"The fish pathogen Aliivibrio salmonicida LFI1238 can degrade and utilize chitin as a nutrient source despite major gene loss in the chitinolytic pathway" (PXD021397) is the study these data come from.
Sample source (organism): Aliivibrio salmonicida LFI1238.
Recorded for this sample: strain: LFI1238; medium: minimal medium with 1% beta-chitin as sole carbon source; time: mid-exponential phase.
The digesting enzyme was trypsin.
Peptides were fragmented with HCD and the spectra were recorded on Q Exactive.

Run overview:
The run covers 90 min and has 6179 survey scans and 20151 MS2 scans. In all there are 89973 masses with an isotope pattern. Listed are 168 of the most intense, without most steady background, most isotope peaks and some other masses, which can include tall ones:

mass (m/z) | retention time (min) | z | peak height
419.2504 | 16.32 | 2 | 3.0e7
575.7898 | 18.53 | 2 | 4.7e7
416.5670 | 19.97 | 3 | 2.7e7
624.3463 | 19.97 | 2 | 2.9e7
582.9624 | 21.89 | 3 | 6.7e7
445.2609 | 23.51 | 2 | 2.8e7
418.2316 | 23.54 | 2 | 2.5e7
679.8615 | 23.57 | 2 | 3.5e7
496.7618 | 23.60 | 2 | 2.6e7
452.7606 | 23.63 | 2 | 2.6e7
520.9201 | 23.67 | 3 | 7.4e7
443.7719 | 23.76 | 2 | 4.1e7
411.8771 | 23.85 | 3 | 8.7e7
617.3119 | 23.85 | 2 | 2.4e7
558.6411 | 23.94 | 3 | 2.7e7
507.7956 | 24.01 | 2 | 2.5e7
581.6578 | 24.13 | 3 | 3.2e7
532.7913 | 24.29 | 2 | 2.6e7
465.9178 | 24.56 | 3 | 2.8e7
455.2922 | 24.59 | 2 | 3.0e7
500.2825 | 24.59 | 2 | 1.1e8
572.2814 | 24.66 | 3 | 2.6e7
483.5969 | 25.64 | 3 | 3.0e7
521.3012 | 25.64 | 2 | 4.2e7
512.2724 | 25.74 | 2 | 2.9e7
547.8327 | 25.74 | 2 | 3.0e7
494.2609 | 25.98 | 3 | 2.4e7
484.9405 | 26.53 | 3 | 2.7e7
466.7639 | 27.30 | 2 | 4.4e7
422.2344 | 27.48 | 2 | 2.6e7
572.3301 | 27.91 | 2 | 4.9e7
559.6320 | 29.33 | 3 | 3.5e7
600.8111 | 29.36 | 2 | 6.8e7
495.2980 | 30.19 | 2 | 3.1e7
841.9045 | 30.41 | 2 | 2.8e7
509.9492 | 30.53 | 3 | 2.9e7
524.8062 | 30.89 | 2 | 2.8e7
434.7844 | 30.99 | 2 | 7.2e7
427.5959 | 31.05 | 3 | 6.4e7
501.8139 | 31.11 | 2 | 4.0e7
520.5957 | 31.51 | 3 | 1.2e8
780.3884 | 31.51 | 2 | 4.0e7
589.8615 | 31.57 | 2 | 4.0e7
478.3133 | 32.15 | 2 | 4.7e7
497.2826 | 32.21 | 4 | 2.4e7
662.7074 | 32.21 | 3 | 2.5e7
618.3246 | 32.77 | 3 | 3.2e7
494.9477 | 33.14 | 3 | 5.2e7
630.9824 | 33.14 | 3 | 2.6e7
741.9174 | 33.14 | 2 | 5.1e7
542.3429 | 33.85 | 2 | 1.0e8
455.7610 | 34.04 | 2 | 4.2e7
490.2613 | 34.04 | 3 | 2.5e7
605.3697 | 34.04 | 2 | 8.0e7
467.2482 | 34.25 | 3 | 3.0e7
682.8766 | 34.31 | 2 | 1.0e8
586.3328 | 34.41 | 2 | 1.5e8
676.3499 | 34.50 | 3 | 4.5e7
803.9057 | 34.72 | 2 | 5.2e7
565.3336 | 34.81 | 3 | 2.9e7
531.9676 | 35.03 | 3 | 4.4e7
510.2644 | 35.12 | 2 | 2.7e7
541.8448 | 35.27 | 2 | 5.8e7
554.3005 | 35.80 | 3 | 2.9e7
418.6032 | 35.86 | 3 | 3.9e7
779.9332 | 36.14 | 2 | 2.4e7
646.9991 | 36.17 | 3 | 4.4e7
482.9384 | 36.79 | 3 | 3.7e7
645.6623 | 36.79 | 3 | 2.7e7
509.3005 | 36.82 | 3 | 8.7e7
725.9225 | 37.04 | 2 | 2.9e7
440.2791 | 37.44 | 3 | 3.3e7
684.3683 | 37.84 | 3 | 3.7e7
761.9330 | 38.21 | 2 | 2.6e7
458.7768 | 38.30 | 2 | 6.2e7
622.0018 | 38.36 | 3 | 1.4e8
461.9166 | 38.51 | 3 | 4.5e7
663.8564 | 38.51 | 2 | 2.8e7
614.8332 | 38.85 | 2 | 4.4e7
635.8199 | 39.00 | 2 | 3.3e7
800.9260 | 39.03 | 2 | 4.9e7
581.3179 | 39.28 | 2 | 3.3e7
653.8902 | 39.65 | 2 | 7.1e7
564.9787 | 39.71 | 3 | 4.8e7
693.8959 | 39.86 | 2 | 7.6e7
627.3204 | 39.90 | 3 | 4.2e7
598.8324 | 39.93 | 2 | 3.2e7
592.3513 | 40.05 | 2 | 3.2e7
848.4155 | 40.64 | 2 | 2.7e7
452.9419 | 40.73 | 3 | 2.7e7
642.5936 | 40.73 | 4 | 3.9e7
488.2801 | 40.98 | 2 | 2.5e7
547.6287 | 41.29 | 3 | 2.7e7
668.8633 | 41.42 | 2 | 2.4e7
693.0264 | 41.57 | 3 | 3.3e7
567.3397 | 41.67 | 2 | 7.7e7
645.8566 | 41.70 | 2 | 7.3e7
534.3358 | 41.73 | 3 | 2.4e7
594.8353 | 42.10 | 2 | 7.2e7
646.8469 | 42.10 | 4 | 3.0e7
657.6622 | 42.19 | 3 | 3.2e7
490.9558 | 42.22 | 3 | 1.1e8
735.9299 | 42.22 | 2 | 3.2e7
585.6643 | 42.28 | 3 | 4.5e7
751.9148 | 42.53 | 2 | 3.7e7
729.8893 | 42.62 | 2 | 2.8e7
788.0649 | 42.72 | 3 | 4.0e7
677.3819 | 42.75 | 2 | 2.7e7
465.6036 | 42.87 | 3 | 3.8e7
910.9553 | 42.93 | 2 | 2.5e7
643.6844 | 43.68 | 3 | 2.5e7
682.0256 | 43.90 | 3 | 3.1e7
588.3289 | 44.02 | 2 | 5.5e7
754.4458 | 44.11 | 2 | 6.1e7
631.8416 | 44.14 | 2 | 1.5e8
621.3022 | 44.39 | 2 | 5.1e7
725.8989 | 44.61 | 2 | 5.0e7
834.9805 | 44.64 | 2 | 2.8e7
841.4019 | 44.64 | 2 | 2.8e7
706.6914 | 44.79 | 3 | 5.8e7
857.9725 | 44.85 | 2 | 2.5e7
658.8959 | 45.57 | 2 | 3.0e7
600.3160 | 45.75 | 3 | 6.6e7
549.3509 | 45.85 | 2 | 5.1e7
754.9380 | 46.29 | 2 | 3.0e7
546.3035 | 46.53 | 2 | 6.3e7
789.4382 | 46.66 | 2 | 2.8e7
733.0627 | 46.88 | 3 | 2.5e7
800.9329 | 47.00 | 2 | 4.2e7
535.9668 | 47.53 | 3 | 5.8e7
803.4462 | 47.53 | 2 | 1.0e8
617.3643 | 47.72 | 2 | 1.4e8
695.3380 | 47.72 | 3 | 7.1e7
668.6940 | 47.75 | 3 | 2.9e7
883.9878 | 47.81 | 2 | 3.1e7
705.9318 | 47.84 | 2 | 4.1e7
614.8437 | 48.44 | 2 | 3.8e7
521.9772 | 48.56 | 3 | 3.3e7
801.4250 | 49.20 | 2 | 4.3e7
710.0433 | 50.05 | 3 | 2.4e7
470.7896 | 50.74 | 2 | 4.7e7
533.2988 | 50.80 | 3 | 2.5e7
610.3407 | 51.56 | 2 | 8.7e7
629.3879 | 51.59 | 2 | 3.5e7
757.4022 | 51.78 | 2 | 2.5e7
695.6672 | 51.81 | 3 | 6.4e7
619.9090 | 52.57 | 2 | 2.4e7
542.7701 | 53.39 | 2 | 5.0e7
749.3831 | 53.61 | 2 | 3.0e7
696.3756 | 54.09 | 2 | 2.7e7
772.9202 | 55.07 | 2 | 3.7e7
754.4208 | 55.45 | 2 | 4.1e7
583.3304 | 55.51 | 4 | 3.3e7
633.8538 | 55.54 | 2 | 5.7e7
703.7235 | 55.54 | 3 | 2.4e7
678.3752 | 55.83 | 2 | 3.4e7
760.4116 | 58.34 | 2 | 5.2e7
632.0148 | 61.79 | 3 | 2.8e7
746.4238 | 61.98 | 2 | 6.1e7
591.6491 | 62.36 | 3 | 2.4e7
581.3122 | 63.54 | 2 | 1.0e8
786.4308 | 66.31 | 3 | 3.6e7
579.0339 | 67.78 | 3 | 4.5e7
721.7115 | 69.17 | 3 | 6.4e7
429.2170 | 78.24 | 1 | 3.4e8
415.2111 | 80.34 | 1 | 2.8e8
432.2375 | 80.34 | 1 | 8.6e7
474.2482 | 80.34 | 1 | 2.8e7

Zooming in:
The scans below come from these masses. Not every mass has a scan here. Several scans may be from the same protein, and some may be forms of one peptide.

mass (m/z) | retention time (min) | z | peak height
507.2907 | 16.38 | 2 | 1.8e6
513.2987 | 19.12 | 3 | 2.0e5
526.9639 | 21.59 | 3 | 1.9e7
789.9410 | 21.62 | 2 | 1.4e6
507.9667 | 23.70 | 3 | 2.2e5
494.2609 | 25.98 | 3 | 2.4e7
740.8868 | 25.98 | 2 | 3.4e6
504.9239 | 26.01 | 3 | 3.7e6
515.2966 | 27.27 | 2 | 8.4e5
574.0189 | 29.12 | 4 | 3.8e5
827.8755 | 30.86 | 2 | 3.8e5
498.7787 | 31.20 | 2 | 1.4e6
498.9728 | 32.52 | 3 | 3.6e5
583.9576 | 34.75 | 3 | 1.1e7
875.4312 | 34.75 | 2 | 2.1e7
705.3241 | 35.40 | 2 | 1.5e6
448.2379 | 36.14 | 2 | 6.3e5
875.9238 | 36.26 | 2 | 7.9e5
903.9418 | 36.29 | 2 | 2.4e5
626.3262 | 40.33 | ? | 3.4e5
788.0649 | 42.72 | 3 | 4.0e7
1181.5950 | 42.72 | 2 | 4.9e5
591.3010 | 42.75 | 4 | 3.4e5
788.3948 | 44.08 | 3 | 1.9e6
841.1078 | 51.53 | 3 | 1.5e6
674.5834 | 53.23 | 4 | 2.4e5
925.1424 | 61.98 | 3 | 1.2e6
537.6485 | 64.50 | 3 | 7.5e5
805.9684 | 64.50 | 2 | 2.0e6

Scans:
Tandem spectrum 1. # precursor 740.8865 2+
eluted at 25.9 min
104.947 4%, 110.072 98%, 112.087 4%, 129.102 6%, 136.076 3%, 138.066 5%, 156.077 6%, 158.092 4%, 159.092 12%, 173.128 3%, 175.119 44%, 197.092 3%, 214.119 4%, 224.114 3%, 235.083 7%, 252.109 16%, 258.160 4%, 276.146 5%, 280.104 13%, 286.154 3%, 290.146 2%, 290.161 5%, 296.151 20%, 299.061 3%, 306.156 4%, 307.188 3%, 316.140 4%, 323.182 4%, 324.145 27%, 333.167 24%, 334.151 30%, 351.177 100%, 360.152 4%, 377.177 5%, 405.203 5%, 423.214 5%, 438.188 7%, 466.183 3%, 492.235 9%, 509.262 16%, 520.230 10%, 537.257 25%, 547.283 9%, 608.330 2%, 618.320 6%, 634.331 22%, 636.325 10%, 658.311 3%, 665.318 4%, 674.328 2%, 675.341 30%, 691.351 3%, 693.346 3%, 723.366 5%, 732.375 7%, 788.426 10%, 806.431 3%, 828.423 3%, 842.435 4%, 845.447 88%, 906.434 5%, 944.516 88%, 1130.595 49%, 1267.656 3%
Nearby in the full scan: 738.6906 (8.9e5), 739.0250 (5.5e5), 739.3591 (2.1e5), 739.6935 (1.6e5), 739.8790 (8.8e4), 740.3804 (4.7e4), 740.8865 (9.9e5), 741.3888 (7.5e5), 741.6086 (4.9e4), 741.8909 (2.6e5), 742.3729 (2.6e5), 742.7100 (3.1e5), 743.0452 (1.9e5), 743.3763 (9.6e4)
Rank 1: VNHWVGLGAGLSDR
Reliability: confident, 99%
Protein: Small ribosomal subunit protein bS16 (rpsP, B6EGB9)
Ions assigned:
110.07  immonium H
112.09  immonium R-NH3
158.09  y1-NH3
159.09  immonium W
175.12  y1
197.09  b2-NH3
214.12  b2
224.11  internal-NH-CO
252.11  internal-NH
258.16  internal-WV-CO
286.15  internal-WV
290.15  y2
296.15  internal-HW-CO
323.18  a3
324.15  internal-HW
333.17  b3-H2O
334.15  b3-NH3
351.18  b3
360.15  y3-NH3
377.18  y3
423.21  internal-HWV
438.19  internal-NHW
509.26  a4
520.23  b4-NH3
537.26  b4
547.28  y5
608.33  a5
618.32  y6
634.33  y12++
636.33  b5
658.31  y7-NH3
675.34  y7
691.35  y13++
693.35  b6
732.38  precursor-NH3++
788.43  y8
806.43  b7
828.42  y9-NH3
845.45  y9
944.52  y10
1130.60  y11
1267.66  y12

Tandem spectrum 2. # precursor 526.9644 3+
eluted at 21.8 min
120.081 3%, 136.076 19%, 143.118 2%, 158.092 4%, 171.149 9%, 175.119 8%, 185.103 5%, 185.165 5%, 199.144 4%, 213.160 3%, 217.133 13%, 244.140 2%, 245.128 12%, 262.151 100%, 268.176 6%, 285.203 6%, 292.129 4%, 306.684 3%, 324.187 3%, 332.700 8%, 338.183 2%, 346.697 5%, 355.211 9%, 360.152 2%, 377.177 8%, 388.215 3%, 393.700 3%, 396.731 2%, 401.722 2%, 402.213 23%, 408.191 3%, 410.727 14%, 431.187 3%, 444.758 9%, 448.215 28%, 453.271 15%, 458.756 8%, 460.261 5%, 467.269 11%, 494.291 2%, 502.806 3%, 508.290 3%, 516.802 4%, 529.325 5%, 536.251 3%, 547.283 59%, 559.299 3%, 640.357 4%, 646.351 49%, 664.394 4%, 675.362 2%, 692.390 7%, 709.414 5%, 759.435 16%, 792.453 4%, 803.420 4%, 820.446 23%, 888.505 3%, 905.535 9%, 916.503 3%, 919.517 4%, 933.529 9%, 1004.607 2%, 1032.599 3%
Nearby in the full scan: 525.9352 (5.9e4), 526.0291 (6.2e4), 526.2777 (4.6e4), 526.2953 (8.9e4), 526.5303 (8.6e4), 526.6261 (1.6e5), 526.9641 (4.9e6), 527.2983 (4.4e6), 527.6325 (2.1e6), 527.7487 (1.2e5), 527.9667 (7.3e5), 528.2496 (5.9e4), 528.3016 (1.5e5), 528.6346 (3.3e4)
Rank 1: KRPFYQIVVADSR
Reliability: confident, 99%
Protein: Small ribosomal subunit protein bS16 (rpsP, B6EGB9)
Ions assigned:
120.08  immonium F
136.08  immonium Y
158.09  y1-NH3
171.15  internal-VV-CO
175.12  y1
185.17  internal-IV-CO
199.14  internal-VV
213.16  internal-IV
244.14  y2-H2O
245.13  y2-NH3
262.15  y2
268.18  b2-NH3
285.20  b2
292.13  internal-YQ
338.18  b5-NH3++
346.70  b5++
360.15  y3-NH3
377.18  y3
401.72  b6-H2O++
402.21  b6-NH3++
408.19  internal-PFY
410.73  b6++
431.19  y4-NH3
448.22  y4
458.76  b7-NH3++
467.27  b7++
508.29  b8-NH3++
516.80  b8++
529.33  b4
536.25  internal-PFYQ
547.28  y5
646.35  y6
664.39  a5
675.36  b5-NH3
692.39  b5
759.44  y7
792.45  a6
803.42  b6-NH3
820.45  b6
905.54  a7
916.50  b7-NH3
933.53  b7
1004.61  a8
1032.60  b8

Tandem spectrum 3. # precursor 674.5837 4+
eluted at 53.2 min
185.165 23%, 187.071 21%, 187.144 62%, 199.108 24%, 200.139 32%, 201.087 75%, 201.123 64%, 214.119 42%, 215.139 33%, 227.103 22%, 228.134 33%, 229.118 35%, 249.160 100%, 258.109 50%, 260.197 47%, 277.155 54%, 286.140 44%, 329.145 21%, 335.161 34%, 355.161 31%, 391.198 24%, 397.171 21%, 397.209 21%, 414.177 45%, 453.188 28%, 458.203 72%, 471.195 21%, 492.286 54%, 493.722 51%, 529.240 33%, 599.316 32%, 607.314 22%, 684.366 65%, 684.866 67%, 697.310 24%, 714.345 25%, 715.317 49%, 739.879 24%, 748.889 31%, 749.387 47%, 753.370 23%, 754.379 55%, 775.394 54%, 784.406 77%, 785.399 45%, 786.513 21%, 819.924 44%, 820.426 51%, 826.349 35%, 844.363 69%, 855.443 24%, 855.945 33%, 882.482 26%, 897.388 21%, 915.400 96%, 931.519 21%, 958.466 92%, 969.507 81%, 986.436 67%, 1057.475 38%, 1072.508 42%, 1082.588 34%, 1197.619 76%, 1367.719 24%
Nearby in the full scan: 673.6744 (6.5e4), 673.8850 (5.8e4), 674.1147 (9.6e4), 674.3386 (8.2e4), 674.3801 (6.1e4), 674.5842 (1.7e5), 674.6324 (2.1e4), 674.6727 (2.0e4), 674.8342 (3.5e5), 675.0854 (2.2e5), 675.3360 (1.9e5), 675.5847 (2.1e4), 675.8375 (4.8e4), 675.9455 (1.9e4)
Rank 1: EFHGPFEAAAAAEGIDISKFDTMLK
Reliability: confident, 99%
Protein: Uncharacterized protein (VSAL_II0585, B6ERK6)
Ions assigned:
187.07  internal-EG
201.09  internal-EA
201.12  internal-IS
214.12  internal-AAA
229.12  internal-ID
258.11  internal-AEG
260.20  y2
286.14  internal-GID
329.15  internal-AAEG
391.20  internal-KFD
414.18  b3
453.19  b4-H2O
458.20  b8++
471.20  b4
492.29  y4
493.72  b9++
529.24  b10++
599.32  y10++
607.31  y5
684.37  y12++
684.87  y12++ iso1
697.31  b6-H2O
715.32  b6
739.88  y13-H2O++
748.89  y13++
749.39  y13++ iso1
754.38  y6
775.39  y14-H2O++
784.41  y14++
819.92  y15++
820.43  y15++ iso1
826.35  b7-H2O
844.36  b7
855.44  y16++
855.95  y16++ iso1
882.48  y7
897.39  b8-H2O
915.40  b8
969.51  y8
986.44  b9
1057.48  b10
1082.59  y9
1197.62  y10
1367.72  y12

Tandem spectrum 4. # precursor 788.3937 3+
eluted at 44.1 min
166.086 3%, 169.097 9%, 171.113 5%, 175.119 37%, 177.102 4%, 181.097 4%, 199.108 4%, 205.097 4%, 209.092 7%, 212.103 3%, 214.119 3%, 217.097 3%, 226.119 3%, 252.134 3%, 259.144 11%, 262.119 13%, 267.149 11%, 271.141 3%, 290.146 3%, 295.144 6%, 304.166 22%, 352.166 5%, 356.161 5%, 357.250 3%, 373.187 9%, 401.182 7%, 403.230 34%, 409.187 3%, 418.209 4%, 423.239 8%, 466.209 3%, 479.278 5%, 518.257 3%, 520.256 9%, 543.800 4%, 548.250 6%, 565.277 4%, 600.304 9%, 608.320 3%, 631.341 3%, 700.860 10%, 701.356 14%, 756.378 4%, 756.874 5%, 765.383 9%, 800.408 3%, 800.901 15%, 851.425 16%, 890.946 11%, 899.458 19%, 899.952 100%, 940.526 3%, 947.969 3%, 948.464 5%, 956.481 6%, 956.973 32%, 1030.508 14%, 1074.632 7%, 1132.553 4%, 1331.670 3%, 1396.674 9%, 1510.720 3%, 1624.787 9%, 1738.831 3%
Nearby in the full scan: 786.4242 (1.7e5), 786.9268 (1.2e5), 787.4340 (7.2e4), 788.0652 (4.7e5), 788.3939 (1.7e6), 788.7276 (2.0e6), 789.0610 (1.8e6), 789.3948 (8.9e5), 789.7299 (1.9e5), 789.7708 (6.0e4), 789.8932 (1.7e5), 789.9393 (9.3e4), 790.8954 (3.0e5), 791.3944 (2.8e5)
Rank 1: VGFFNPTAQ[Deamidated]GQEEGLRLDLDR
Reliability: possible, 50%
Lower-ranked matches: VGFFNPTAQGQ[Deamidated]EEGLRLDLDR - possible, 45%
Too few site-determining ions to place the modification firmly.
Protein: Small ribosomal subunit protein bS16 (rpsP, B6EGB9)
Ions assigned for the first candidate:
171.11  internal-GL
175.12  y1
177.10  internal-GF-CO
181.10  internal-PT-H2O
199.11  internal-PT
205.10  internal-GF
212.10  internal-NP
262.12  internal-FN
267.15  internal-FF-CO
290.15  y2
295.14  internal-FF
304.17  b3
352.17  internal-GFF
403.23  y3
409.19  internal-FFN
466.21  internal-GFFN
479.28  y8++
518.26  y4
543.80  y9++
548.25  b5-NH3
565.28  b5
608.32  y10++
631.34  y5
700.86  y12++
701.36  y12++ iso1
756.38  y13-H2O++
756.87  y13-NH3++
765.38  y13++
800.90  y14++
851.43  y15++
890.95  y16-H2O++
899.95  y16++
940.53  y8-NH3
947.97  y17-H2O++
948.46  y17-NH3++
956.97  y17++
1030.51  y18++
1132.55  y20++

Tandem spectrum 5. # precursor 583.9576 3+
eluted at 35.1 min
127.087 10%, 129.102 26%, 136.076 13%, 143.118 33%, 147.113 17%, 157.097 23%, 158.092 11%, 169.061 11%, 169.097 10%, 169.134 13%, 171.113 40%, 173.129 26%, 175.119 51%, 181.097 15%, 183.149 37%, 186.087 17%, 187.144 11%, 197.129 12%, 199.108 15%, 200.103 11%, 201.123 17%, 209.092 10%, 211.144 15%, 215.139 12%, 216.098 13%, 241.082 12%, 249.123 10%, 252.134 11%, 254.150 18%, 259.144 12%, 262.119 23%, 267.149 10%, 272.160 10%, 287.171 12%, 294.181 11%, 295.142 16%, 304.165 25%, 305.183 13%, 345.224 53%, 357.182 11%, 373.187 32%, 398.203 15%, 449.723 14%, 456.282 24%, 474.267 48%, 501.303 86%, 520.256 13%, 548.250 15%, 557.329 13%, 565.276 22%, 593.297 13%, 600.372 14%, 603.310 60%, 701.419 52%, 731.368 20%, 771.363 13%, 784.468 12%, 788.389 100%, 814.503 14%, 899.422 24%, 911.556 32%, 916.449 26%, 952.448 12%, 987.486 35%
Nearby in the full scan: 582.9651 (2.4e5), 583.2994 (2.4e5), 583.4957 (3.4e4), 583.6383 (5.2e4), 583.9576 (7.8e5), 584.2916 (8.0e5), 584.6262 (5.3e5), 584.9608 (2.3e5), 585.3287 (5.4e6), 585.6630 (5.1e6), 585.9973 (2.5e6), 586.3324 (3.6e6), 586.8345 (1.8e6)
Rank 1: VGFFNPTAQGQEEGLR
Reliability: confident, 99%
Protein: Small ribosomal subunit protein bS16 (rpsP, B6EGB9)
Ions assigned:
129.10  a2
143.12  internal-GL-CO
157.10  b2
158.09  y1-NH3
171.11  internal-GL
175.12  y1
181.10  internal-PT-H2O
186.09  internal-QG
199.11  internal-PT
200.10  internal-AQ
262.12  internal-FN
267.15  internal-FF-CO
295.14  internal-FF
304.17  b3
345.22  y3
357.18  y6-H2O++
398.20  internal-PTAQ
449.72  y8-H2O++
474.27  y4
548.25  b5-NH3
565.28  b5
593.30  y11++
603.31  y5
731.37  y6
771.36  y7-NH3
788.39  y7
899.42  y8-NH3
916.45  y8
987.49  y9

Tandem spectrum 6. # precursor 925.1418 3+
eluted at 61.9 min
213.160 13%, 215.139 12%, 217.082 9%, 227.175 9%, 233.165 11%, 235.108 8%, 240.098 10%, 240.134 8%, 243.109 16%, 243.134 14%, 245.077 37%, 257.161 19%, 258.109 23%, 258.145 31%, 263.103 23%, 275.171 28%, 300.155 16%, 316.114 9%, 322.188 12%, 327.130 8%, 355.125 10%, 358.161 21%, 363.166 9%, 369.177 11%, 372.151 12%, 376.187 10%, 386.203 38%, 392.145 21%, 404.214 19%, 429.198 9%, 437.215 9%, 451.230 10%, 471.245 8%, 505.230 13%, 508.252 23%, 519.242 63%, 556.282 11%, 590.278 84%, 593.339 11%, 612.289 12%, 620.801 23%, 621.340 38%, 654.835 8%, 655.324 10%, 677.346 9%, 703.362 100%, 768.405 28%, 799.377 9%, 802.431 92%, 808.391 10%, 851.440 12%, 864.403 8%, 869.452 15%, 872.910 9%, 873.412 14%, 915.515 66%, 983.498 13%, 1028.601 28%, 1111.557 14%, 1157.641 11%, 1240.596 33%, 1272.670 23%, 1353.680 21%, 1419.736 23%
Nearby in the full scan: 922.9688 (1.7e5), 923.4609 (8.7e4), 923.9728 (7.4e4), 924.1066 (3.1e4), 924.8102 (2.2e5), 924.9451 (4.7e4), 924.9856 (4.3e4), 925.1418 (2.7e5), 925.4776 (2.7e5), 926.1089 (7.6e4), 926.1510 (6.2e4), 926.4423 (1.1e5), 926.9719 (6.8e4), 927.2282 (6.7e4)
Rank 1: LAHEGIFTNQELFDELLVLADEQK isolated at M+1
Reliability: confident, 99%
Protein: Chromosome partition protein MukE (mukE, B6ERZ8)
Ions assigned:
213.16  internal-LV
215.14  internal-EL-CO
217.08  internal-DE-CO
227.18  internal-LL
235.11  internal-FD-CO
240.10  internal-QE-H2O
243.11  internal-NQ
243.13  internal-EL
245.08  internal-DE
257.16  y2-H2O
258.11  internal-QE
258.15  y2-NH3
263.10  internal-FD
275.17  y2
300.16  internal-EGI
316.11  internal-ADE
322.19  b3
358.16  internal-DEL
363.17  internal-FTN
372.15  internal-NQE
376.19  internal-LFD
386.20  y3-H2O
392.15  internal-FDE
404.21  y3
429.20  internal-LADE
437.22  internal-HEGI
451.23  b4
471.25  internal-DELL
505.23  internal-ELFD
508.25  b5
519.24  y4
556.28  b10++
590.28  y5
593.34  a6
612.29  b11-NH3++
620.80  b11++
621.34  b6
677.35  b12++
703.36  y6
768.41  b7
802.43  y7
808.39  b14++
851.44  b8-H2O
864.40  b15-NH3++
869.45  b8
872.91  b15++
873.41  b15++ iso1
915.52  y8
983.50  b9
1028.60  y9
1111.56  b10
1157.64  y10
1240.60  b11
1272.67  y11
1353.68  b12
1419.74  y12

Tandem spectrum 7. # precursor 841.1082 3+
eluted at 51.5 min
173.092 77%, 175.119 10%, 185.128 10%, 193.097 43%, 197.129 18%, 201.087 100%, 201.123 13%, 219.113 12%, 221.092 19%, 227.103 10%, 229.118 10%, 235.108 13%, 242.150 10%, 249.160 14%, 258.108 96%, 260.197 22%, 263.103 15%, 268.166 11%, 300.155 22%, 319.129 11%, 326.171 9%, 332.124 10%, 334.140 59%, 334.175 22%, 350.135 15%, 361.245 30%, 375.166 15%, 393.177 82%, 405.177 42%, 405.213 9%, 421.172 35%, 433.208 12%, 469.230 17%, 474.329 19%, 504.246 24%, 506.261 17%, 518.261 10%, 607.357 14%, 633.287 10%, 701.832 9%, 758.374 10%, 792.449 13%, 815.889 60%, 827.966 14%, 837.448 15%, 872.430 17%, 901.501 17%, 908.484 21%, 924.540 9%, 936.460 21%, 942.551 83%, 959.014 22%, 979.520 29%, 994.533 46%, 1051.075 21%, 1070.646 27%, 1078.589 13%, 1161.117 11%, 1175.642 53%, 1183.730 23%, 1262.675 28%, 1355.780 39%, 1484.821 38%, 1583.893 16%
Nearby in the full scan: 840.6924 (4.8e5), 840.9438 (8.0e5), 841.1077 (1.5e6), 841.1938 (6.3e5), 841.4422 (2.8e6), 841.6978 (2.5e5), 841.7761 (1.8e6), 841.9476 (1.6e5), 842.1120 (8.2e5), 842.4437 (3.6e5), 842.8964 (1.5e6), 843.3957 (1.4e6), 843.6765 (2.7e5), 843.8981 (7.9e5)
Rank 1: AEGYIADFAVEGDIKPELEITLK
Reliability: confident, 99%
Protein: Small ribosomal subunit protein uS8 (rpsH, B6EPT9)
Ions assigned:
173.09  a2
185.13  internal-IA
193.10  internal-GY-CO
201.09  b2
201.12  internal-VE-CO
219.11  internal-FA
221.09  internal-GY
227.10  internal-PE
229.12  internal-VE
235.11  internal-DF-CO
258.11  b3
260.20  y2
263.10  internal-DF
300.16  internal-IAD
332.12  internal-EGY-H2O
334.14  internal-ADF
334.18  internal-GYI
350.14  internal-EGY
361.25  y3
393.18  a4
405.18  internal-ADFA
405.21  internal-GYIA
421.17  b4
433.21  internal-DFAV
469.23  internal-PELE
474.33  y4
792.45  y14++
827.97  y15++
901.50  y16++
924.54  y8-H2O
942.55  y8
959.01  y17++
994.53  y18++
1051.08  y19++
1070.65  y9
1161.12  y21++
1183.73  y10
1355.78  y12
1484.82  y13
1583.89  y14

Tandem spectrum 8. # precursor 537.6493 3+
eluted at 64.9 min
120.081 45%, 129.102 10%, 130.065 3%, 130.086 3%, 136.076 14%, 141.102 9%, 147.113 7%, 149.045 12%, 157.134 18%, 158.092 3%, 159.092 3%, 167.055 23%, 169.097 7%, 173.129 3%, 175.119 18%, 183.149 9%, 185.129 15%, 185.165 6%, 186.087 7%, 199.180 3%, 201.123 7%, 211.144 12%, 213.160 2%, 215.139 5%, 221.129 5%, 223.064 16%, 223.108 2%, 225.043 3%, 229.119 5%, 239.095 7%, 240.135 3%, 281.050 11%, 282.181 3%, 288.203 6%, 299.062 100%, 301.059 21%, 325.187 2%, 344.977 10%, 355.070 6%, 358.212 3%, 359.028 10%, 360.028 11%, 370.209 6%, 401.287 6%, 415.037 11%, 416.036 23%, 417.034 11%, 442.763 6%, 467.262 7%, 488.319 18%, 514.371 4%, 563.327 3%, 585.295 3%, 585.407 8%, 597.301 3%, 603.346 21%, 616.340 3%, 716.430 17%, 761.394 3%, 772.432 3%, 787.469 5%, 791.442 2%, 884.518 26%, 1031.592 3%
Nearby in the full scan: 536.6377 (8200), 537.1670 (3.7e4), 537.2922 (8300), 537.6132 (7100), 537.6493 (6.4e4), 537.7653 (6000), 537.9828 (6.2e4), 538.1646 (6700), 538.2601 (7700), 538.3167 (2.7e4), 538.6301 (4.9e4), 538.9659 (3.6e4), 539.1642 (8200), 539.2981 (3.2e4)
Rank 1: AIANPLFPALDSLLR
Reliability: confident, 99%
Protein: Chromosome partition protein MukE (mukE, B6ERZ8)
Ions assigned:
120.08  immonium F
157.13  a2
158.09  y1-NH3
175.12  y1
185.13  b2
282.18  internal-PAL
288.20  y2
325.19  internal-NPL
358.21  internal-PLF
370.21  b4
401.29  y3
442.76  y8++
467.26  b5
488.32  y4
603.35  y5
716.43  y6
787.47  y7
884.52  y8
1031.59  y9

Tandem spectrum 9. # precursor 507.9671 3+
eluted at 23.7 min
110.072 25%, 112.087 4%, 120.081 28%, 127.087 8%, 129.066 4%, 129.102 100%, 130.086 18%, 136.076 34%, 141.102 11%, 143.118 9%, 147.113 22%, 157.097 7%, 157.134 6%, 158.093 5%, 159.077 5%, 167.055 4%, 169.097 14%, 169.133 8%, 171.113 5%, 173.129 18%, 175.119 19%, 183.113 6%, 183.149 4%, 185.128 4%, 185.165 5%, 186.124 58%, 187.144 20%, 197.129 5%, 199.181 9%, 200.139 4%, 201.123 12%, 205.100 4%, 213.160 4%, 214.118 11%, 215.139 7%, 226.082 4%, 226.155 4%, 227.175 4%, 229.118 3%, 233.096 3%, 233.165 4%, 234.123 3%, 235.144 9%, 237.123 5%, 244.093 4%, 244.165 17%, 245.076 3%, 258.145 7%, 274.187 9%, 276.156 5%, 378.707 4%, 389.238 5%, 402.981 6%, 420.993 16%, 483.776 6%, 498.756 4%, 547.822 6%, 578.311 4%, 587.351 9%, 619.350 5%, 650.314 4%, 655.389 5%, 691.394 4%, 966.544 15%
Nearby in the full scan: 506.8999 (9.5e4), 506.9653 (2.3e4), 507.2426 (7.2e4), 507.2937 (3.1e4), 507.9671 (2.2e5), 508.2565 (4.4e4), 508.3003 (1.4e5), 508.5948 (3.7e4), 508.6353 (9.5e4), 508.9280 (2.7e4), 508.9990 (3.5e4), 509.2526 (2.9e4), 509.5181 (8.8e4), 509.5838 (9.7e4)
Rank 1: NVTLKPIHMVLEK
Reliability: confident, 99%
Protein: Homoserine kinase (thrB, B6EKY7)
Ions assigned:
110.07  immonium H
129.10  y1-H2O
130.09  y1-NH3
147.11  y1
186.12  a2
214.12  b2
258.15  y2-H2O
276.16  y2
378.71  y6++
389.24  y3
483.78  y8++
547.82  y9++
578.31  internal-PIHMV
619.35  y5
691.39  internal-PIHMVL
966.54  y8

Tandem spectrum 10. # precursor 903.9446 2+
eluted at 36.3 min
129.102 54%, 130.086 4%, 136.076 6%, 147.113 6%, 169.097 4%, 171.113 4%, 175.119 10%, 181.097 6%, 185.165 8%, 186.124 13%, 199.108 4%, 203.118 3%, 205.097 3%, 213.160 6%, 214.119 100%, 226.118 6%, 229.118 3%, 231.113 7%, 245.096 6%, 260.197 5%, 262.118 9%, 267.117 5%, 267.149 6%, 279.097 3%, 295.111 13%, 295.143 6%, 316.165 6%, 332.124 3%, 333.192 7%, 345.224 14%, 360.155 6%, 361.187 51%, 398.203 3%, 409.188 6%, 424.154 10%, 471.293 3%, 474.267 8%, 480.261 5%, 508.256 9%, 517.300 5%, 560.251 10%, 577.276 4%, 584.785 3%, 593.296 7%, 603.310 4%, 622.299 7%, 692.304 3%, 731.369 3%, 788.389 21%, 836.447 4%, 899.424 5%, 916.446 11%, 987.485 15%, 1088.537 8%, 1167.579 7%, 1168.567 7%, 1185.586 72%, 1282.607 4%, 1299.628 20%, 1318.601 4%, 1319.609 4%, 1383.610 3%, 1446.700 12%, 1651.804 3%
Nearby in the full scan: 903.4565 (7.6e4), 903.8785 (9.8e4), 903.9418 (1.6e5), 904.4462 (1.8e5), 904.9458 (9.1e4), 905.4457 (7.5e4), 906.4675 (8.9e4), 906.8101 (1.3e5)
Compared with scan 5, this peptide measures about 57.02 Da heavier. Shared peaks include scan 5's y3, y4, y5, y6, y7, y8, y9 and y11++. Moved by the same mass: scan 5's b2 to 214.12, b3 to 361.19, b5 to 622.30.
Rank 1: [Carbamidomethyl]-VGFFNPTAQGQEEGLR
Reliability: likely, 75%
Lower-ranked matches: none of these - unlikely, 25%
Protein: Small ribosomal subunit protein bS16 (rpsP, B6EGB9), if the peptide is right
Ions assigned:
129.10  a1
171.11  internal-GL
175.12  y1
181.10  internal-PT-H2O
186.12  a2
199.11  internal-PT
205.10  internal-GF
214.12  b2
262.12  internal-FN
267.15  internal-FF-CO
295.14  internal-FF
333.19  a3
345.22  y3
361.19  b3
398.20  internal-PTAQ
409.19  internal-FFN
474.27  y4
480.26  a4
508.26  b4
584.79  y11-NH3++
593.30  y11++
603.31  y5
622.30  b5
731.37  y6
788.39  y7
899.42  y8-NH3
916.45  y8
987.49  y9
1088.54  y10
1167.58  y11-H2O
1168.57  y11-NH3
1185.59  y11
1282.61  y12-NH3
1299.63  y12
1446.70  y13

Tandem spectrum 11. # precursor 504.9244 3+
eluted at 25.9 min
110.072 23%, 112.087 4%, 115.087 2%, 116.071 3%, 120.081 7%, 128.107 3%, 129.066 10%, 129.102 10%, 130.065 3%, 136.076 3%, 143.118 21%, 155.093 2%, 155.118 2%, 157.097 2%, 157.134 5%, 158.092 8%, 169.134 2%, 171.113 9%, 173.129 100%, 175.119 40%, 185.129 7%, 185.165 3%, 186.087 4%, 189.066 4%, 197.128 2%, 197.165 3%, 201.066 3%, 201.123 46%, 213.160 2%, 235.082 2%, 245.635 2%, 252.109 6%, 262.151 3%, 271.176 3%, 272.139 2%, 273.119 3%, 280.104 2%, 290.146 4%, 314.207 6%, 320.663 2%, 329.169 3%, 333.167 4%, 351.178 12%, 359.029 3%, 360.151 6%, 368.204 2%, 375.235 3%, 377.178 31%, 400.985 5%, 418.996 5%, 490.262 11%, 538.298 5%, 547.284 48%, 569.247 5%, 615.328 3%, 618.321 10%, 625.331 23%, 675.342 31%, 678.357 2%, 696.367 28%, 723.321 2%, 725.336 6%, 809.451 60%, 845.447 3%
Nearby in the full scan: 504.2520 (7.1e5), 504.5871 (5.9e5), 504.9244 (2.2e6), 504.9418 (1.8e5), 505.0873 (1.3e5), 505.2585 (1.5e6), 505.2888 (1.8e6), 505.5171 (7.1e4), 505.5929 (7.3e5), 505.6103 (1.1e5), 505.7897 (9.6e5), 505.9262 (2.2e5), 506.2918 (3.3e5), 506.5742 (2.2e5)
Compared with scan 1, this peptide measures about 31.99 Da heavier. Recurring here: that scan's b3, y1, y2, y3, y5, y6, y7 and y9. Moved by the same mass: that scan's b4 to 569.25, b6 to 725.34.
Rank 1: VNHW[Dioxidation]VGLGAGLSDR
Reliability: probable, 90%
Protein: Small ribosomal subunit protein bS16 (rpsP, B6EGB9)
Ions assigned:
110.07  immonium H
112.09  immonium R-NH3
158.09  y1-NH3
175.12  y1
186.09  internal-GAG
245.64  y4++
273.12  y2-NH3
290.15  y2
329.17  y7-H2O++
333.17  b3-H2O
351.18  b3
360.15  y3-NH3
377.18  y3
490.26  y4
547.28  y5
569.25  b4
618.32  y6
675.34  y7
725.34  b6
845.45  y9

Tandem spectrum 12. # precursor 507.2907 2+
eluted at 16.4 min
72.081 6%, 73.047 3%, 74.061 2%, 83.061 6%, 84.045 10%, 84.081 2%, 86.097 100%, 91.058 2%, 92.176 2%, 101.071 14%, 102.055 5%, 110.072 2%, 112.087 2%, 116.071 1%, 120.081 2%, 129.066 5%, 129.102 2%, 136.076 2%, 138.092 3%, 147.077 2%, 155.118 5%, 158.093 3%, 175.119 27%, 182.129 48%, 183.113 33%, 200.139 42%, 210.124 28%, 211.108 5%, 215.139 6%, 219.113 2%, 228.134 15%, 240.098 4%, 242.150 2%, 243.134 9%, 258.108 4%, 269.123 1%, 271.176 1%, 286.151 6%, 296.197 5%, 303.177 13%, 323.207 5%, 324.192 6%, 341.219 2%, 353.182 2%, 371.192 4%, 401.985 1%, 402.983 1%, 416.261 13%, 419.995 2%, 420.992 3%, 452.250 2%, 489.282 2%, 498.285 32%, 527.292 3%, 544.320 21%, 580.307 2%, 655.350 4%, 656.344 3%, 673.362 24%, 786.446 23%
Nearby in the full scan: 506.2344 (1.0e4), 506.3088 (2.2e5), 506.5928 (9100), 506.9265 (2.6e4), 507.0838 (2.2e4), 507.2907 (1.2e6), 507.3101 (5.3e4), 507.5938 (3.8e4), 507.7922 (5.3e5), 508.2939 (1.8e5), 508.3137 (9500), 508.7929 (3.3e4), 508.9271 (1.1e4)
Rank 1: QVIEQIQR
Reliability: confident, 99%
Protein: Small ribosomal subunit protein uS8 (rpsH, B6EPT9)
Ions assigned:
72.08  immonium V
84.05  immonium E-H2O
86.10  immonium L/I
101.07  a1
102.06  immonium E
112.09  immonium R-NH3
158.09  y1-NH3
175.12  y1
200.14  a2
210.12  b2-H2O
211.11  b2-NH3
215.14  internal-IE-CO
228.13  b2
240.10  internal-EQ-H2O
242.15  internal-QI
243.13  internal-IE
258.11  internal-EQ
286.15  y2-NH3
303.18  y2
323.21  b3-H2O
324.19  b3-NH3
341.22  b3
353.18  internal-IEQ-H2O
371.19  internal-IEQ
416.26  y3
452.25  b4-H2O
498.29  precursor-H2O++
527.29  y4-NH3
544.32  y4
580.31  b5-H2O
655.35  y5-H2O
673.36  y5
786.45  y6

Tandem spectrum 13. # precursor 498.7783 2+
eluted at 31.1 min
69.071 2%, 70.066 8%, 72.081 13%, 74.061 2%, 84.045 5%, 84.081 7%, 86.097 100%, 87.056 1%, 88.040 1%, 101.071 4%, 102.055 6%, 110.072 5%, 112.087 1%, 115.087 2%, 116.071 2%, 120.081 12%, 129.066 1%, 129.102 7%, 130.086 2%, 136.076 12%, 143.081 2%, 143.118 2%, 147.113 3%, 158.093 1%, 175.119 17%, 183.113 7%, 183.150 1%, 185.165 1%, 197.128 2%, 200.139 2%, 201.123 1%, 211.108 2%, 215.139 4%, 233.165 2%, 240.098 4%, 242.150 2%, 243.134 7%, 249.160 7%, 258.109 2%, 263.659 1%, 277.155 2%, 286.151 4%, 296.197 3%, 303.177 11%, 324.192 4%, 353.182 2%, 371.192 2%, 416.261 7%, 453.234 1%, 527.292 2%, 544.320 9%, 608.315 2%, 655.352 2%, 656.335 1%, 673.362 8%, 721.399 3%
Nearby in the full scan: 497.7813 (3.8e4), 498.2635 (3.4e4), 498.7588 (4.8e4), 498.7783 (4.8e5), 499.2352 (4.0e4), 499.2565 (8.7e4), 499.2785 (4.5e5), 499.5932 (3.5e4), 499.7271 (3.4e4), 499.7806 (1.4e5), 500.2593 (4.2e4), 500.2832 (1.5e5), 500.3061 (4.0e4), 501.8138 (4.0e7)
Against scan 12, this peptide measures about 17.02 Da lighter. Recurring here: that scan's y1, y2, y3, y4 and y5. Shifted by that mass: that scan's b2 to 211.11, b3 to 324.19.
Rank 1: [Gln->pyro-Glu]-QVIEQIQR
Reliability: confident, 99%
Protein: Small ribosomal subunit protein uS8 (rpsH, B6EPT9)
Ions assigned:
72.08  immonium V
84.05  a1
86.10  immonium L/I
101.07  immonium Q
102.06  immonium E
112.09  immonium R-NH3
158.09  y1-NH3
175.12  y1
183.11  a2
211.11  b2
215.14  internal-IE-CO
240.10  internal-EQ-H2O
242.15  internal-QI
243.13  internal-IE
258.11  internal-EQ
286.15  y2-NH3
296.20  a3
303.18  y2
324.19  b3
353.18  internal-IEQ-H2O
371.19  internal-IEQ
416.26  y3
453.23  b4
527.29  y4-NH3
544.32  y4
655.35  y5-H2O
656.34  y5-NH3
673.36  y5

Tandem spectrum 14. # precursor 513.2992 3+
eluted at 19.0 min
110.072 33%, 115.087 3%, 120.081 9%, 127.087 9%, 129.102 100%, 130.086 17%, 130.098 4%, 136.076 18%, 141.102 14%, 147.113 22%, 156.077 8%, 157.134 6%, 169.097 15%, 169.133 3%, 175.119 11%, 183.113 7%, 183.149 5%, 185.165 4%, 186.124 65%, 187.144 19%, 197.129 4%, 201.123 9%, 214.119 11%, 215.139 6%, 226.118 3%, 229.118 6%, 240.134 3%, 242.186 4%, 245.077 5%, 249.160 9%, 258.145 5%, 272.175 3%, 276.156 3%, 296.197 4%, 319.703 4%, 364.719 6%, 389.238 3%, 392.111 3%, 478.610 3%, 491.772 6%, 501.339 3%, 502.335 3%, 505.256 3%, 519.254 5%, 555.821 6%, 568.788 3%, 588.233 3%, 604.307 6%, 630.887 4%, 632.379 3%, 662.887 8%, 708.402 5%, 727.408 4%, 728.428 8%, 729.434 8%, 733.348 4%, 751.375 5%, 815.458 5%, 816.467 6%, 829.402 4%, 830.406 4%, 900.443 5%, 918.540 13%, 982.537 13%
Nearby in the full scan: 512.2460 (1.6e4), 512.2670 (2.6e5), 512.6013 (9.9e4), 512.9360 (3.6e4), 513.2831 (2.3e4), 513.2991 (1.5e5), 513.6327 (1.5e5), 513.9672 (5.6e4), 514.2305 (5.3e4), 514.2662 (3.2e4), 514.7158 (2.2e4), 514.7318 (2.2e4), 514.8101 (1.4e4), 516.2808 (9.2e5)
Against scan 9, the neutral mass is about 16.00 Da heavier. Shared peaks include that scan's b2, y1, y2 and y3. Shifted by that mass, divided by the ion's charge: that scan's y8 to 982.54, y8++ to 491.77, y9++ to 555.82.
Rank 1: NVTLKPIHM[Oxidation]VLEK
Reliability: confident, 99%
Protein: Homoserine kinase (thrB, B6EKY7)
Ions assigned:
110.07  immonium H
129.10  y1-H2O
130.09  y1-NH3
147.11  y1
186.12  a2
214.12  b2
258.15  y2-H2O
276.16  y2
389.24  y3
491.77  y8++
555.82  y9++
630.89  y11-CH4SO++
662.89  y11++
708.40  y6-CH4SO
918.54  y8-CH4SO
982.54  y8

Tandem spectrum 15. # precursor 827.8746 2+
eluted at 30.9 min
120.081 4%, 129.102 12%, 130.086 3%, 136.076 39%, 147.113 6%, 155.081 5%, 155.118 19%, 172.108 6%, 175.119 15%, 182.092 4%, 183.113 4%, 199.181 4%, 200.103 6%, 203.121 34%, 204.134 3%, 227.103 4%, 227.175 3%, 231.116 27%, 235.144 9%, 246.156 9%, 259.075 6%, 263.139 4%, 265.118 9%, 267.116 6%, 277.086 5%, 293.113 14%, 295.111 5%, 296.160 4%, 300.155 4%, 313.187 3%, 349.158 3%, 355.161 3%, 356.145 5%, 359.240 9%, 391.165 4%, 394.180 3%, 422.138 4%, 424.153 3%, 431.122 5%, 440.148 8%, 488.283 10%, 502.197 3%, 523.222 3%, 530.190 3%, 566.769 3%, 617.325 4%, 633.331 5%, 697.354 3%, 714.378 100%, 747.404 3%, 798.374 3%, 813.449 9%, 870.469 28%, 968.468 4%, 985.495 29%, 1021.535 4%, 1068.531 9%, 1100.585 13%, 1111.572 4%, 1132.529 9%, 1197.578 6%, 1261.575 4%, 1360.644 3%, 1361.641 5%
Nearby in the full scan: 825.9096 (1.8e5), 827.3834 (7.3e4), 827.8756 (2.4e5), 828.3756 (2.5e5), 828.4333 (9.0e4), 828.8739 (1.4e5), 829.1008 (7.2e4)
Rank 1: unknown

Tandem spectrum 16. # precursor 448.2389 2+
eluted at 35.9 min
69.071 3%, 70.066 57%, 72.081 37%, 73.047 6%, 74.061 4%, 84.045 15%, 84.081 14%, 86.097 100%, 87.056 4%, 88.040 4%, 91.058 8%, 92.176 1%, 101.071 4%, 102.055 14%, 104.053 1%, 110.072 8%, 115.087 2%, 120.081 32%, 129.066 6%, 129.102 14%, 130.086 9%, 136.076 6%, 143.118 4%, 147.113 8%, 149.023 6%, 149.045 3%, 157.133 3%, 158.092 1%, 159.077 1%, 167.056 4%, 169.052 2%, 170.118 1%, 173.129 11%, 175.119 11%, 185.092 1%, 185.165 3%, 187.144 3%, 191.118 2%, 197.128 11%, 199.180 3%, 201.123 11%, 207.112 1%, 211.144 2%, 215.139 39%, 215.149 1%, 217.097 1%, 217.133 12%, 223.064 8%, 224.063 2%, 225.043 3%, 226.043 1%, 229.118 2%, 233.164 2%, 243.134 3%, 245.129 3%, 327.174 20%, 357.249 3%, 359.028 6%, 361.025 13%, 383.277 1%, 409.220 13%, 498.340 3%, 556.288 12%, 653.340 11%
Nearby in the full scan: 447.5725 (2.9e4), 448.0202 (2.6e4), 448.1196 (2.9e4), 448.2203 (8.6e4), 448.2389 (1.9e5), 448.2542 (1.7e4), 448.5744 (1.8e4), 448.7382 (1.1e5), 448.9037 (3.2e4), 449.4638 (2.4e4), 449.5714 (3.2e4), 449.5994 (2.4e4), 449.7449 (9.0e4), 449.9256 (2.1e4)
Rank 1: EIPFSFR
Reliability: probable, 95%
Protein: Uncharacterized protein (VSAL_II0585, B6ERK6)
Ions assigned:
70.07  immonium P
84.05  immonium E-H2O
86.10  immonium L/I
102.06  a1
120.08  immonium F
158.09  y1-NH3
175.12  y1
211.14  internal-IP
215.14  a2
217.13  internal-PF-CO
243.13  b2
245.13  internal-PF
327.17  y5++
409.22  y3
556.29  y4
653.34  y5

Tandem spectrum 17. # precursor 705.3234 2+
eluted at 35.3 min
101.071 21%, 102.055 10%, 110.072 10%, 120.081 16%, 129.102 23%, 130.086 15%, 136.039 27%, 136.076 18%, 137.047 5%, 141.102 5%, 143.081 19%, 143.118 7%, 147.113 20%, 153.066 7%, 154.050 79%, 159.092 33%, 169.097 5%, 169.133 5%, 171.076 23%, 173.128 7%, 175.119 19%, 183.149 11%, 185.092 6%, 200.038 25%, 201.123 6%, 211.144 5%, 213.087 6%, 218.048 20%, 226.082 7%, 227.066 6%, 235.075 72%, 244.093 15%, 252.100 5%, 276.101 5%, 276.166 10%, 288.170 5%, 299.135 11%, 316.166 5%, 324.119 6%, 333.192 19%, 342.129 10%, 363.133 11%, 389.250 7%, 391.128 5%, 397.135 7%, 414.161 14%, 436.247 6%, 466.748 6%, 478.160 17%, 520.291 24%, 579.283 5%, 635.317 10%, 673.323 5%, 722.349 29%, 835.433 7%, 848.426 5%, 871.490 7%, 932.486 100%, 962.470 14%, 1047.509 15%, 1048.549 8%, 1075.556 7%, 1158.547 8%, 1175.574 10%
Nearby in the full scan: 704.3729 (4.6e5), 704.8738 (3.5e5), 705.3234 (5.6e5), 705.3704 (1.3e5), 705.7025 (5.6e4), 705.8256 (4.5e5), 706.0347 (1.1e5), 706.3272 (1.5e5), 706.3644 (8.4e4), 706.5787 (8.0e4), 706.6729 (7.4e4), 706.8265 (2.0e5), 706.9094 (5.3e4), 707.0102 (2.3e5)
Rank 1: SM[Oxidation]QDPISDMLTR
Reliability: confident, 99%
Protein: Small ribosomal subunit protein uS8 (rpsH, B6EPT9)
Ions assigned:
101.07  immonium Q
171.08  b2-CH4SO
175.12  y1
235.08  b2
276.17  y2
299.14  b3-CH4SO
363.13  b3
389.25  y3
391.13  internal-M[Oxidation]QD
414.16  b4-CH4SO
466.75  y8++
478.16  b4
520.29  y4
579.28  y10-H2O++
635.32  y5
673.32  precursor-CH4SO++
722.35  y6
835.43  y7
932.49  y8
1047.51  y9
1158.55  y10-NH3
1175.57  y10

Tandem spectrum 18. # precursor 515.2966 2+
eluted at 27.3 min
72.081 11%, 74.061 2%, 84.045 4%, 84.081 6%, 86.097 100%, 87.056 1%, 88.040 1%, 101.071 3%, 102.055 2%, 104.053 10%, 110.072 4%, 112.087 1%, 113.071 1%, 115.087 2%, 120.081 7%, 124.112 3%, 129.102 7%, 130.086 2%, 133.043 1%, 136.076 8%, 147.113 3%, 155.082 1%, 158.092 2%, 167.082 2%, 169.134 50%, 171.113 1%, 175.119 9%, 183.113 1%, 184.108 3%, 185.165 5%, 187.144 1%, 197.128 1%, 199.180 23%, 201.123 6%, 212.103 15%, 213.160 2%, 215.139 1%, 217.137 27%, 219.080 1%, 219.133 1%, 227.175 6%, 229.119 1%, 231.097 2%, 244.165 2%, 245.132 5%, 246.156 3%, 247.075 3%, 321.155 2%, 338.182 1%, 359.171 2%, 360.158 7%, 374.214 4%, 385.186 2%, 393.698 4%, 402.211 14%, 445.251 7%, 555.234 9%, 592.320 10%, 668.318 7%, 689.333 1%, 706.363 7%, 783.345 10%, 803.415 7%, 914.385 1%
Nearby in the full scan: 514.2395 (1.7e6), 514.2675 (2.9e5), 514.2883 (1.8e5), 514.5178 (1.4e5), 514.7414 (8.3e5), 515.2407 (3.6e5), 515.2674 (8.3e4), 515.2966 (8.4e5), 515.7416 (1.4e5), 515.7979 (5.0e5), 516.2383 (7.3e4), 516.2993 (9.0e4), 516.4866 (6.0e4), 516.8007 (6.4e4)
Rank 1: LLPNFAQAR
Reliability: confident, 99%
Protein: Homoserine kinase (thrB, B6EKY7)
Ions assigned:
84.05  immonium Q-NH3
86.10  immonium L/I
87.06  immonium N
101.07  immonium Q
112.09  immonium R-NH3
120.08  immonium F
158.09  y1-NH3
175.12  y1
184.11  internal-PN-CO
199.18  a2
212.10  internal-PN
227.18  b2
246.16  y2
359.17  internal-PNF
374.21  y3
393.70  y7-NH3++
402.21  y7++
445.25  y4
592.32  y5
689.33  y6-NH3
706.36  y6
803.42  y7

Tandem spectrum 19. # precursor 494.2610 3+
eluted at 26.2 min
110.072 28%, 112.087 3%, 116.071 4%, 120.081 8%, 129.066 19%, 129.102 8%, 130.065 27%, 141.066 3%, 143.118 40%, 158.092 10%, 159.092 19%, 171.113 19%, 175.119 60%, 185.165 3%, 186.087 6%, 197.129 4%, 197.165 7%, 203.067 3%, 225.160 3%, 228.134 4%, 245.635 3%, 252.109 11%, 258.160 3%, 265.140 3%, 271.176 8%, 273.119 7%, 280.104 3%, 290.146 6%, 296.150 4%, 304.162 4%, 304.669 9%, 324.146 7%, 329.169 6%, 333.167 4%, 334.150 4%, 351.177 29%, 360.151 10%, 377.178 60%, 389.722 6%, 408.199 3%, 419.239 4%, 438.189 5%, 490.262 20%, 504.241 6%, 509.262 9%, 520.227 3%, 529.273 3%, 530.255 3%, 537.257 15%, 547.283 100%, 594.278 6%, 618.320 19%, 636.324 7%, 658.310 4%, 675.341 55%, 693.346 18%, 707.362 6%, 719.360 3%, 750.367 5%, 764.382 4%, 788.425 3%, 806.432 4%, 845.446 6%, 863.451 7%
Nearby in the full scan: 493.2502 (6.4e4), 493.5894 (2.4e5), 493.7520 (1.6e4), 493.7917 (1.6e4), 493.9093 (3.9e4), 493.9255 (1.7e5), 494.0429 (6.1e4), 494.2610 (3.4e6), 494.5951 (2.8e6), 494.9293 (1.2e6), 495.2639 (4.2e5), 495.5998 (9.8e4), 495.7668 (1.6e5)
The same neutral mass as scan 1, at another charge and at about the same time. Recurring here: that scan's y1, y2, y3, y5, y6, y7, y8 and y9.
Rank 1: VNHWVGLGAGLSDR
Reliability: confident, 99%
Protein: Small ribosomal subunit protein bS16 (rpsP, B6EGB9)
Ions assigned:
110.07  immonium H
112.09  immonium R-NH3
129.07  internal-GA
143.12  internal-GL-CO
158.09  y1-NH3
159.09  immonium W
171.11  internal-GL
175.12  y1
186.09  internal-GAG
203.07  internal-SD
228.13  internal-GLG
245.64  y4++
252.11  internal-NH
265.14  y5-H2O++
273.12  y2-NH3
290.15  y2
296.15  internal-HW-CO
324.15  internal-HW
329.17  y7-H2O++
333.17  b3-H2O
334.15  b3-NH3
351.18  b3
360.15  y3-NH3
377.18  y3
438.19  internal-NHW
490.26  y4
509.26  a4
520.23  b4-NH3
529.27  y5-H2O
530.26  y5-NH3
537.26  b4
547.28  y5
618.32  y6
636.32  b5
658.31  y7-NH3
675.34  y7
693.35  b6
788.43  y8
806.43  b7
845.45  y9
863.45  b8

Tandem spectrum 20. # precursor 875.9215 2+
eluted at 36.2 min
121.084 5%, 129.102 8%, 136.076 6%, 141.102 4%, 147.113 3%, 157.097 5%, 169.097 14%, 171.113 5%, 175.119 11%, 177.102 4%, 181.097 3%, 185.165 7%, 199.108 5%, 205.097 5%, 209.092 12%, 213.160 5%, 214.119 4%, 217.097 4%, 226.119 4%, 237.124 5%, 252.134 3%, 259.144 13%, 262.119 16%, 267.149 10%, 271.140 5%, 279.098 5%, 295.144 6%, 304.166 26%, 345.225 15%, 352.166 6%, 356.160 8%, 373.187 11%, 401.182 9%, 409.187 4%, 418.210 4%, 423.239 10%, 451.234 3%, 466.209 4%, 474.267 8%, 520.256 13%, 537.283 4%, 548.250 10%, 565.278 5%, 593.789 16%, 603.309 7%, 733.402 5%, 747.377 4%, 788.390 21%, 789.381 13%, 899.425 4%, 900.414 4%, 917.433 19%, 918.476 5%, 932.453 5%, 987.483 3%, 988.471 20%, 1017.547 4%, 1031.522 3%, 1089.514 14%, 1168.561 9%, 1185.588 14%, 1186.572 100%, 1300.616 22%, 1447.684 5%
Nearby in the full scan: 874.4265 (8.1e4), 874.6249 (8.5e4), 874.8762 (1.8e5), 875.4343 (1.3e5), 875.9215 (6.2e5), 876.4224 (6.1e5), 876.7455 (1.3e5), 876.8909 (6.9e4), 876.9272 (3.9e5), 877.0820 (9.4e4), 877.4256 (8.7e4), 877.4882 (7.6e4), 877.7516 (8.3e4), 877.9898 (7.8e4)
Relative to scan 5, the neutral mass is about 0.98 Da heavier. Shared peaks include scan 5's b2, b3, b5, y1, y3, y4 and y5. Moved by the same mass, divided by the ion's charge: scan 5's y7 to 789.38, y8 to 917.43, y9 to 988.47, y11++ to 593.79.
Rank 1: VGFFNPTAQGQ[Deamidated]EEGLR
Reliability: possible, 55%
Lower-ranked matches: VGFFNPTAQ[Deamidated]GQEEGLR - possible, 40%
Too few site-determining ions to place the modification firmly.
Protein: Small ribosomal subunit protein bS16 (rpsP, B6EGB9)
Ions assigned for the first candidate:
129.10  a2
157.10  b2
171.11  internal-GL
175.12  y1
177.10  internal-GF-CO
181.10  internal-PT-H2O
199.11  internal-PT
205.10  internal-GF
262.12  internal-FN
267.15  internal-FF-CO
295.14  internal-FF
304.17  b3
345.23  y3
352.17  internal-GFF
409.19  internal-FFN
423.24  a4
451.23  b4
466.21  internal-GFFN
474.27  y4
537.28  a5
548.25  b5-NH3
565.28  b5
593.79  y11++
603.31  y5
789.38  y7
899.43  y8-H2O
900.41  y8-NH3
917.43  y8
988.47  y9
1089.51  y10
1168.56  y11-H2O
1186.57  y11
1300.62  y12
1447.68  y13

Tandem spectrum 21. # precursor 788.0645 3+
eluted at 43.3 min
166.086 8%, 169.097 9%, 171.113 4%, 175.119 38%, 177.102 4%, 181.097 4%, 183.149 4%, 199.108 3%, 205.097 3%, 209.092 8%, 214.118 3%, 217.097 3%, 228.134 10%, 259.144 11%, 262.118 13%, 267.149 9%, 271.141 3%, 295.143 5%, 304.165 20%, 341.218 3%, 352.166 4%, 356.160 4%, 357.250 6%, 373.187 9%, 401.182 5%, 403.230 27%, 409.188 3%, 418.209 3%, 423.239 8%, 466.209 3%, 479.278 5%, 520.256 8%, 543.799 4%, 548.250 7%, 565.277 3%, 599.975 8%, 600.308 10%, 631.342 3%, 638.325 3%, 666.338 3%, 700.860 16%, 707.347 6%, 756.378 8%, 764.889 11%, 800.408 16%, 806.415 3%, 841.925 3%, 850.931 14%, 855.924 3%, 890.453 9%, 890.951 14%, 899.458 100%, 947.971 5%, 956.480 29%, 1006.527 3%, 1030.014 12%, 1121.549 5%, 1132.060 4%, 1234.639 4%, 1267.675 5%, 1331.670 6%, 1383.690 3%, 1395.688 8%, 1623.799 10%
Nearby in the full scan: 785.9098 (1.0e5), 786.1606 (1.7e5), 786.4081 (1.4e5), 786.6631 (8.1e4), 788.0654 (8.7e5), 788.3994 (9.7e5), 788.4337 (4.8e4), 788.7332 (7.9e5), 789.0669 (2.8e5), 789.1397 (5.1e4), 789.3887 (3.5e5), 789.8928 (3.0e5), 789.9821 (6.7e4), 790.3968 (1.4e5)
Against scan 5, this peptide measures about 612.32 Da heavier. Recurring here: scan 5's b3, b5 and y1. Shifted by that mass, divided by the ion's charge: scan 5's y11++ to 899.46 (y16++ here).
Rank 1: VGFFNPTAQGQEEGLRLDLDR
Reliability: confident, 99%
Protein: Small ribosomal subunit protein bS16 (rpsP, B6EGB9)
Ions assigned:
171.11  internal-GL
175.12  y1
177.10  internal-GF-CO
181.10  internal-PT-H2O
199.11  internal-PT
205.10  internal-GF
262.12  internal-FN
267.15  internal-FF-CO
295.14  internal-FF
304.17  b3
352.17  internal-GFF
403.23  y3
409.19  internal-FFN
466.21  internal-GFFN
479.28  y8++
543.80  y9++
548.25  b5-NH3
565.28  b5
631.34  y5
700.86  y12++
756.38  y13-NH3++
764.89  y13++
800.41  y14++
841.93  y15-H2O++
850.93  y15++
890.45  y16-H2O++
890.95  y16-NH3++
899.46  y16++
947.97  y17-NH3++
956.48  y17++
1030.01  y18++
1132.06  y20++
1383.69  y12-NH3

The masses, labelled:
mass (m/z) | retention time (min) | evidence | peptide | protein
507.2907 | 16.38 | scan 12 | QVIEQIQR | rpsH
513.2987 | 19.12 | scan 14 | NVTLKPIHM[Oxidation]VLEK | thrB
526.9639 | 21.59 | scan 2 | KRPFYQIVVADSR | rpsP
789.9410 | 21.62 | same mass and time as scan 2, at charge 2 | KRPFYQIVVADSR | rpsP
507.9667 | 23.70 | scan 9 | NVTLKPIHMVLEK | thrB
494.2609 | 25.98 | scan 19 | VNHWVGLGAGLSDR | rpsP
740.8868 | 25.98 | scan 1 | VNHWVGLGAGLSDR | rpsP
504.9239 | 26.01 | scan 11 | VNHW[Dioxidation]VGLGAGLSDR | rpsP
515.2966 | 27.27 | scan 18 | LLPNFAQAR | thrB
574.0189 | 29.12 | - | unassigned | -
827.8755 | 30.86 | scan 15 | unassigned | -
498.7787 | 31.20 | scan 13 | [Gln->pyro-Glu]-QVIEQIQR | rpsH
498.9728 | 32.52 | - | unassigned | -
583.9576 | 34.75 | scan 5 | VGFFNPTAQGQEEGLR | rpsP
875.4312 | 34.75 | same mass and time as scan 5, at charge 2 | VGFFNPTAQGQEEGLR | rpsP
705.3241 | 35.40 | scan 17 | SM[Oxidation]QDPISDMLTR | rpsH
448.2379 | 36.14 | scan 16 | EIPFSFR | Uncharacterized protein (B6ERK6)
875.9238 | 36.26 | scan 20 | VGFFNPTAQGQ[Deamidated]EEGLR (site uncertain) | rpsP
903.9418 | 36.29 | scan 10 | [Carbamidomethyl]-VGFFNPTAQGQEEGLR (uncertain) | rpsP, if the peptide is right
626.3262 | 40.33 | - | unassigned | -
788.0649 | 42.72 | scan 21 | VGFFNPTAQGQEEGLRLDLDR | rpsP
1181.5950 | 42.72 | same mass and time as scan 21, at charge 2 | VGFFNPTAQGQEEGLRLDLDR | rpsP
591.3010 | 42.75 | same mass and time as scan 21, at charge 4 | VGFFNPTAQGQEEGLRLDLDR | rpsP
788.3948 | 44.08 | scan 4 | VGFFNPTAQ[Deamidated]GQEEGLRLDLDR (site uncertain) | rpsP
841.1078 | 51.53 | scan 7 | AEGYIADFAVEGDIKPELEITLK | rpsH
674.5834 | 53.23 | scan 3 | EFHGPFEAAAAAEGIDISKFDTMLK | Uncharacterized protein (B6ERK6)
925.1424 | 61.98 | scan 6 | LAHEGIFTNQELFDELLVLADEQK isolated at M+1 | mukE
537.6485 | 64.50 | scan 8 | AIANPLFPALDSLLR | mukE
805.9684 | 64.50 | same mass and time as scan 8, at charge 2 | AIANPLFPALDSLLR | mukE

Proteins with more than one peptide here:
- Scans 1, 2, 4, 5, 11, 19, 20 and 21: 4 peptides of Small ribosomal subunit protein bS16 (rpsP, B6EGB9). These scans cover residues 27-39 and 50-84 of its 96 residues. Scan 10 may belong here too.
- Scans 3 and 16: 2 peptides of Uncharacterized protein (VSAL_II0585, B6ERK6). These scans cover residues 15-46 of its 81 residues.
- Scans 6 and 8: 2 peptides of Chromosome partition protein MukE (mukE, B6ERZ8). These scans cover residues 8-22 and 100-123 of its 238 residues.
- Scans 7, 12, 13 and 17: 3 peptides of Small ribosomal subunit protein uS8 (rpsH, B6EPT9). These scans cover residues 2-13, 42-64 and 70-77 of its 130 residues.
- Scans 9, 14 and 18: 2 peptides of Homoserine kinase (thrB, B6EKY7). These scans cover residues 82-94 and 244-252 of its 318 residues.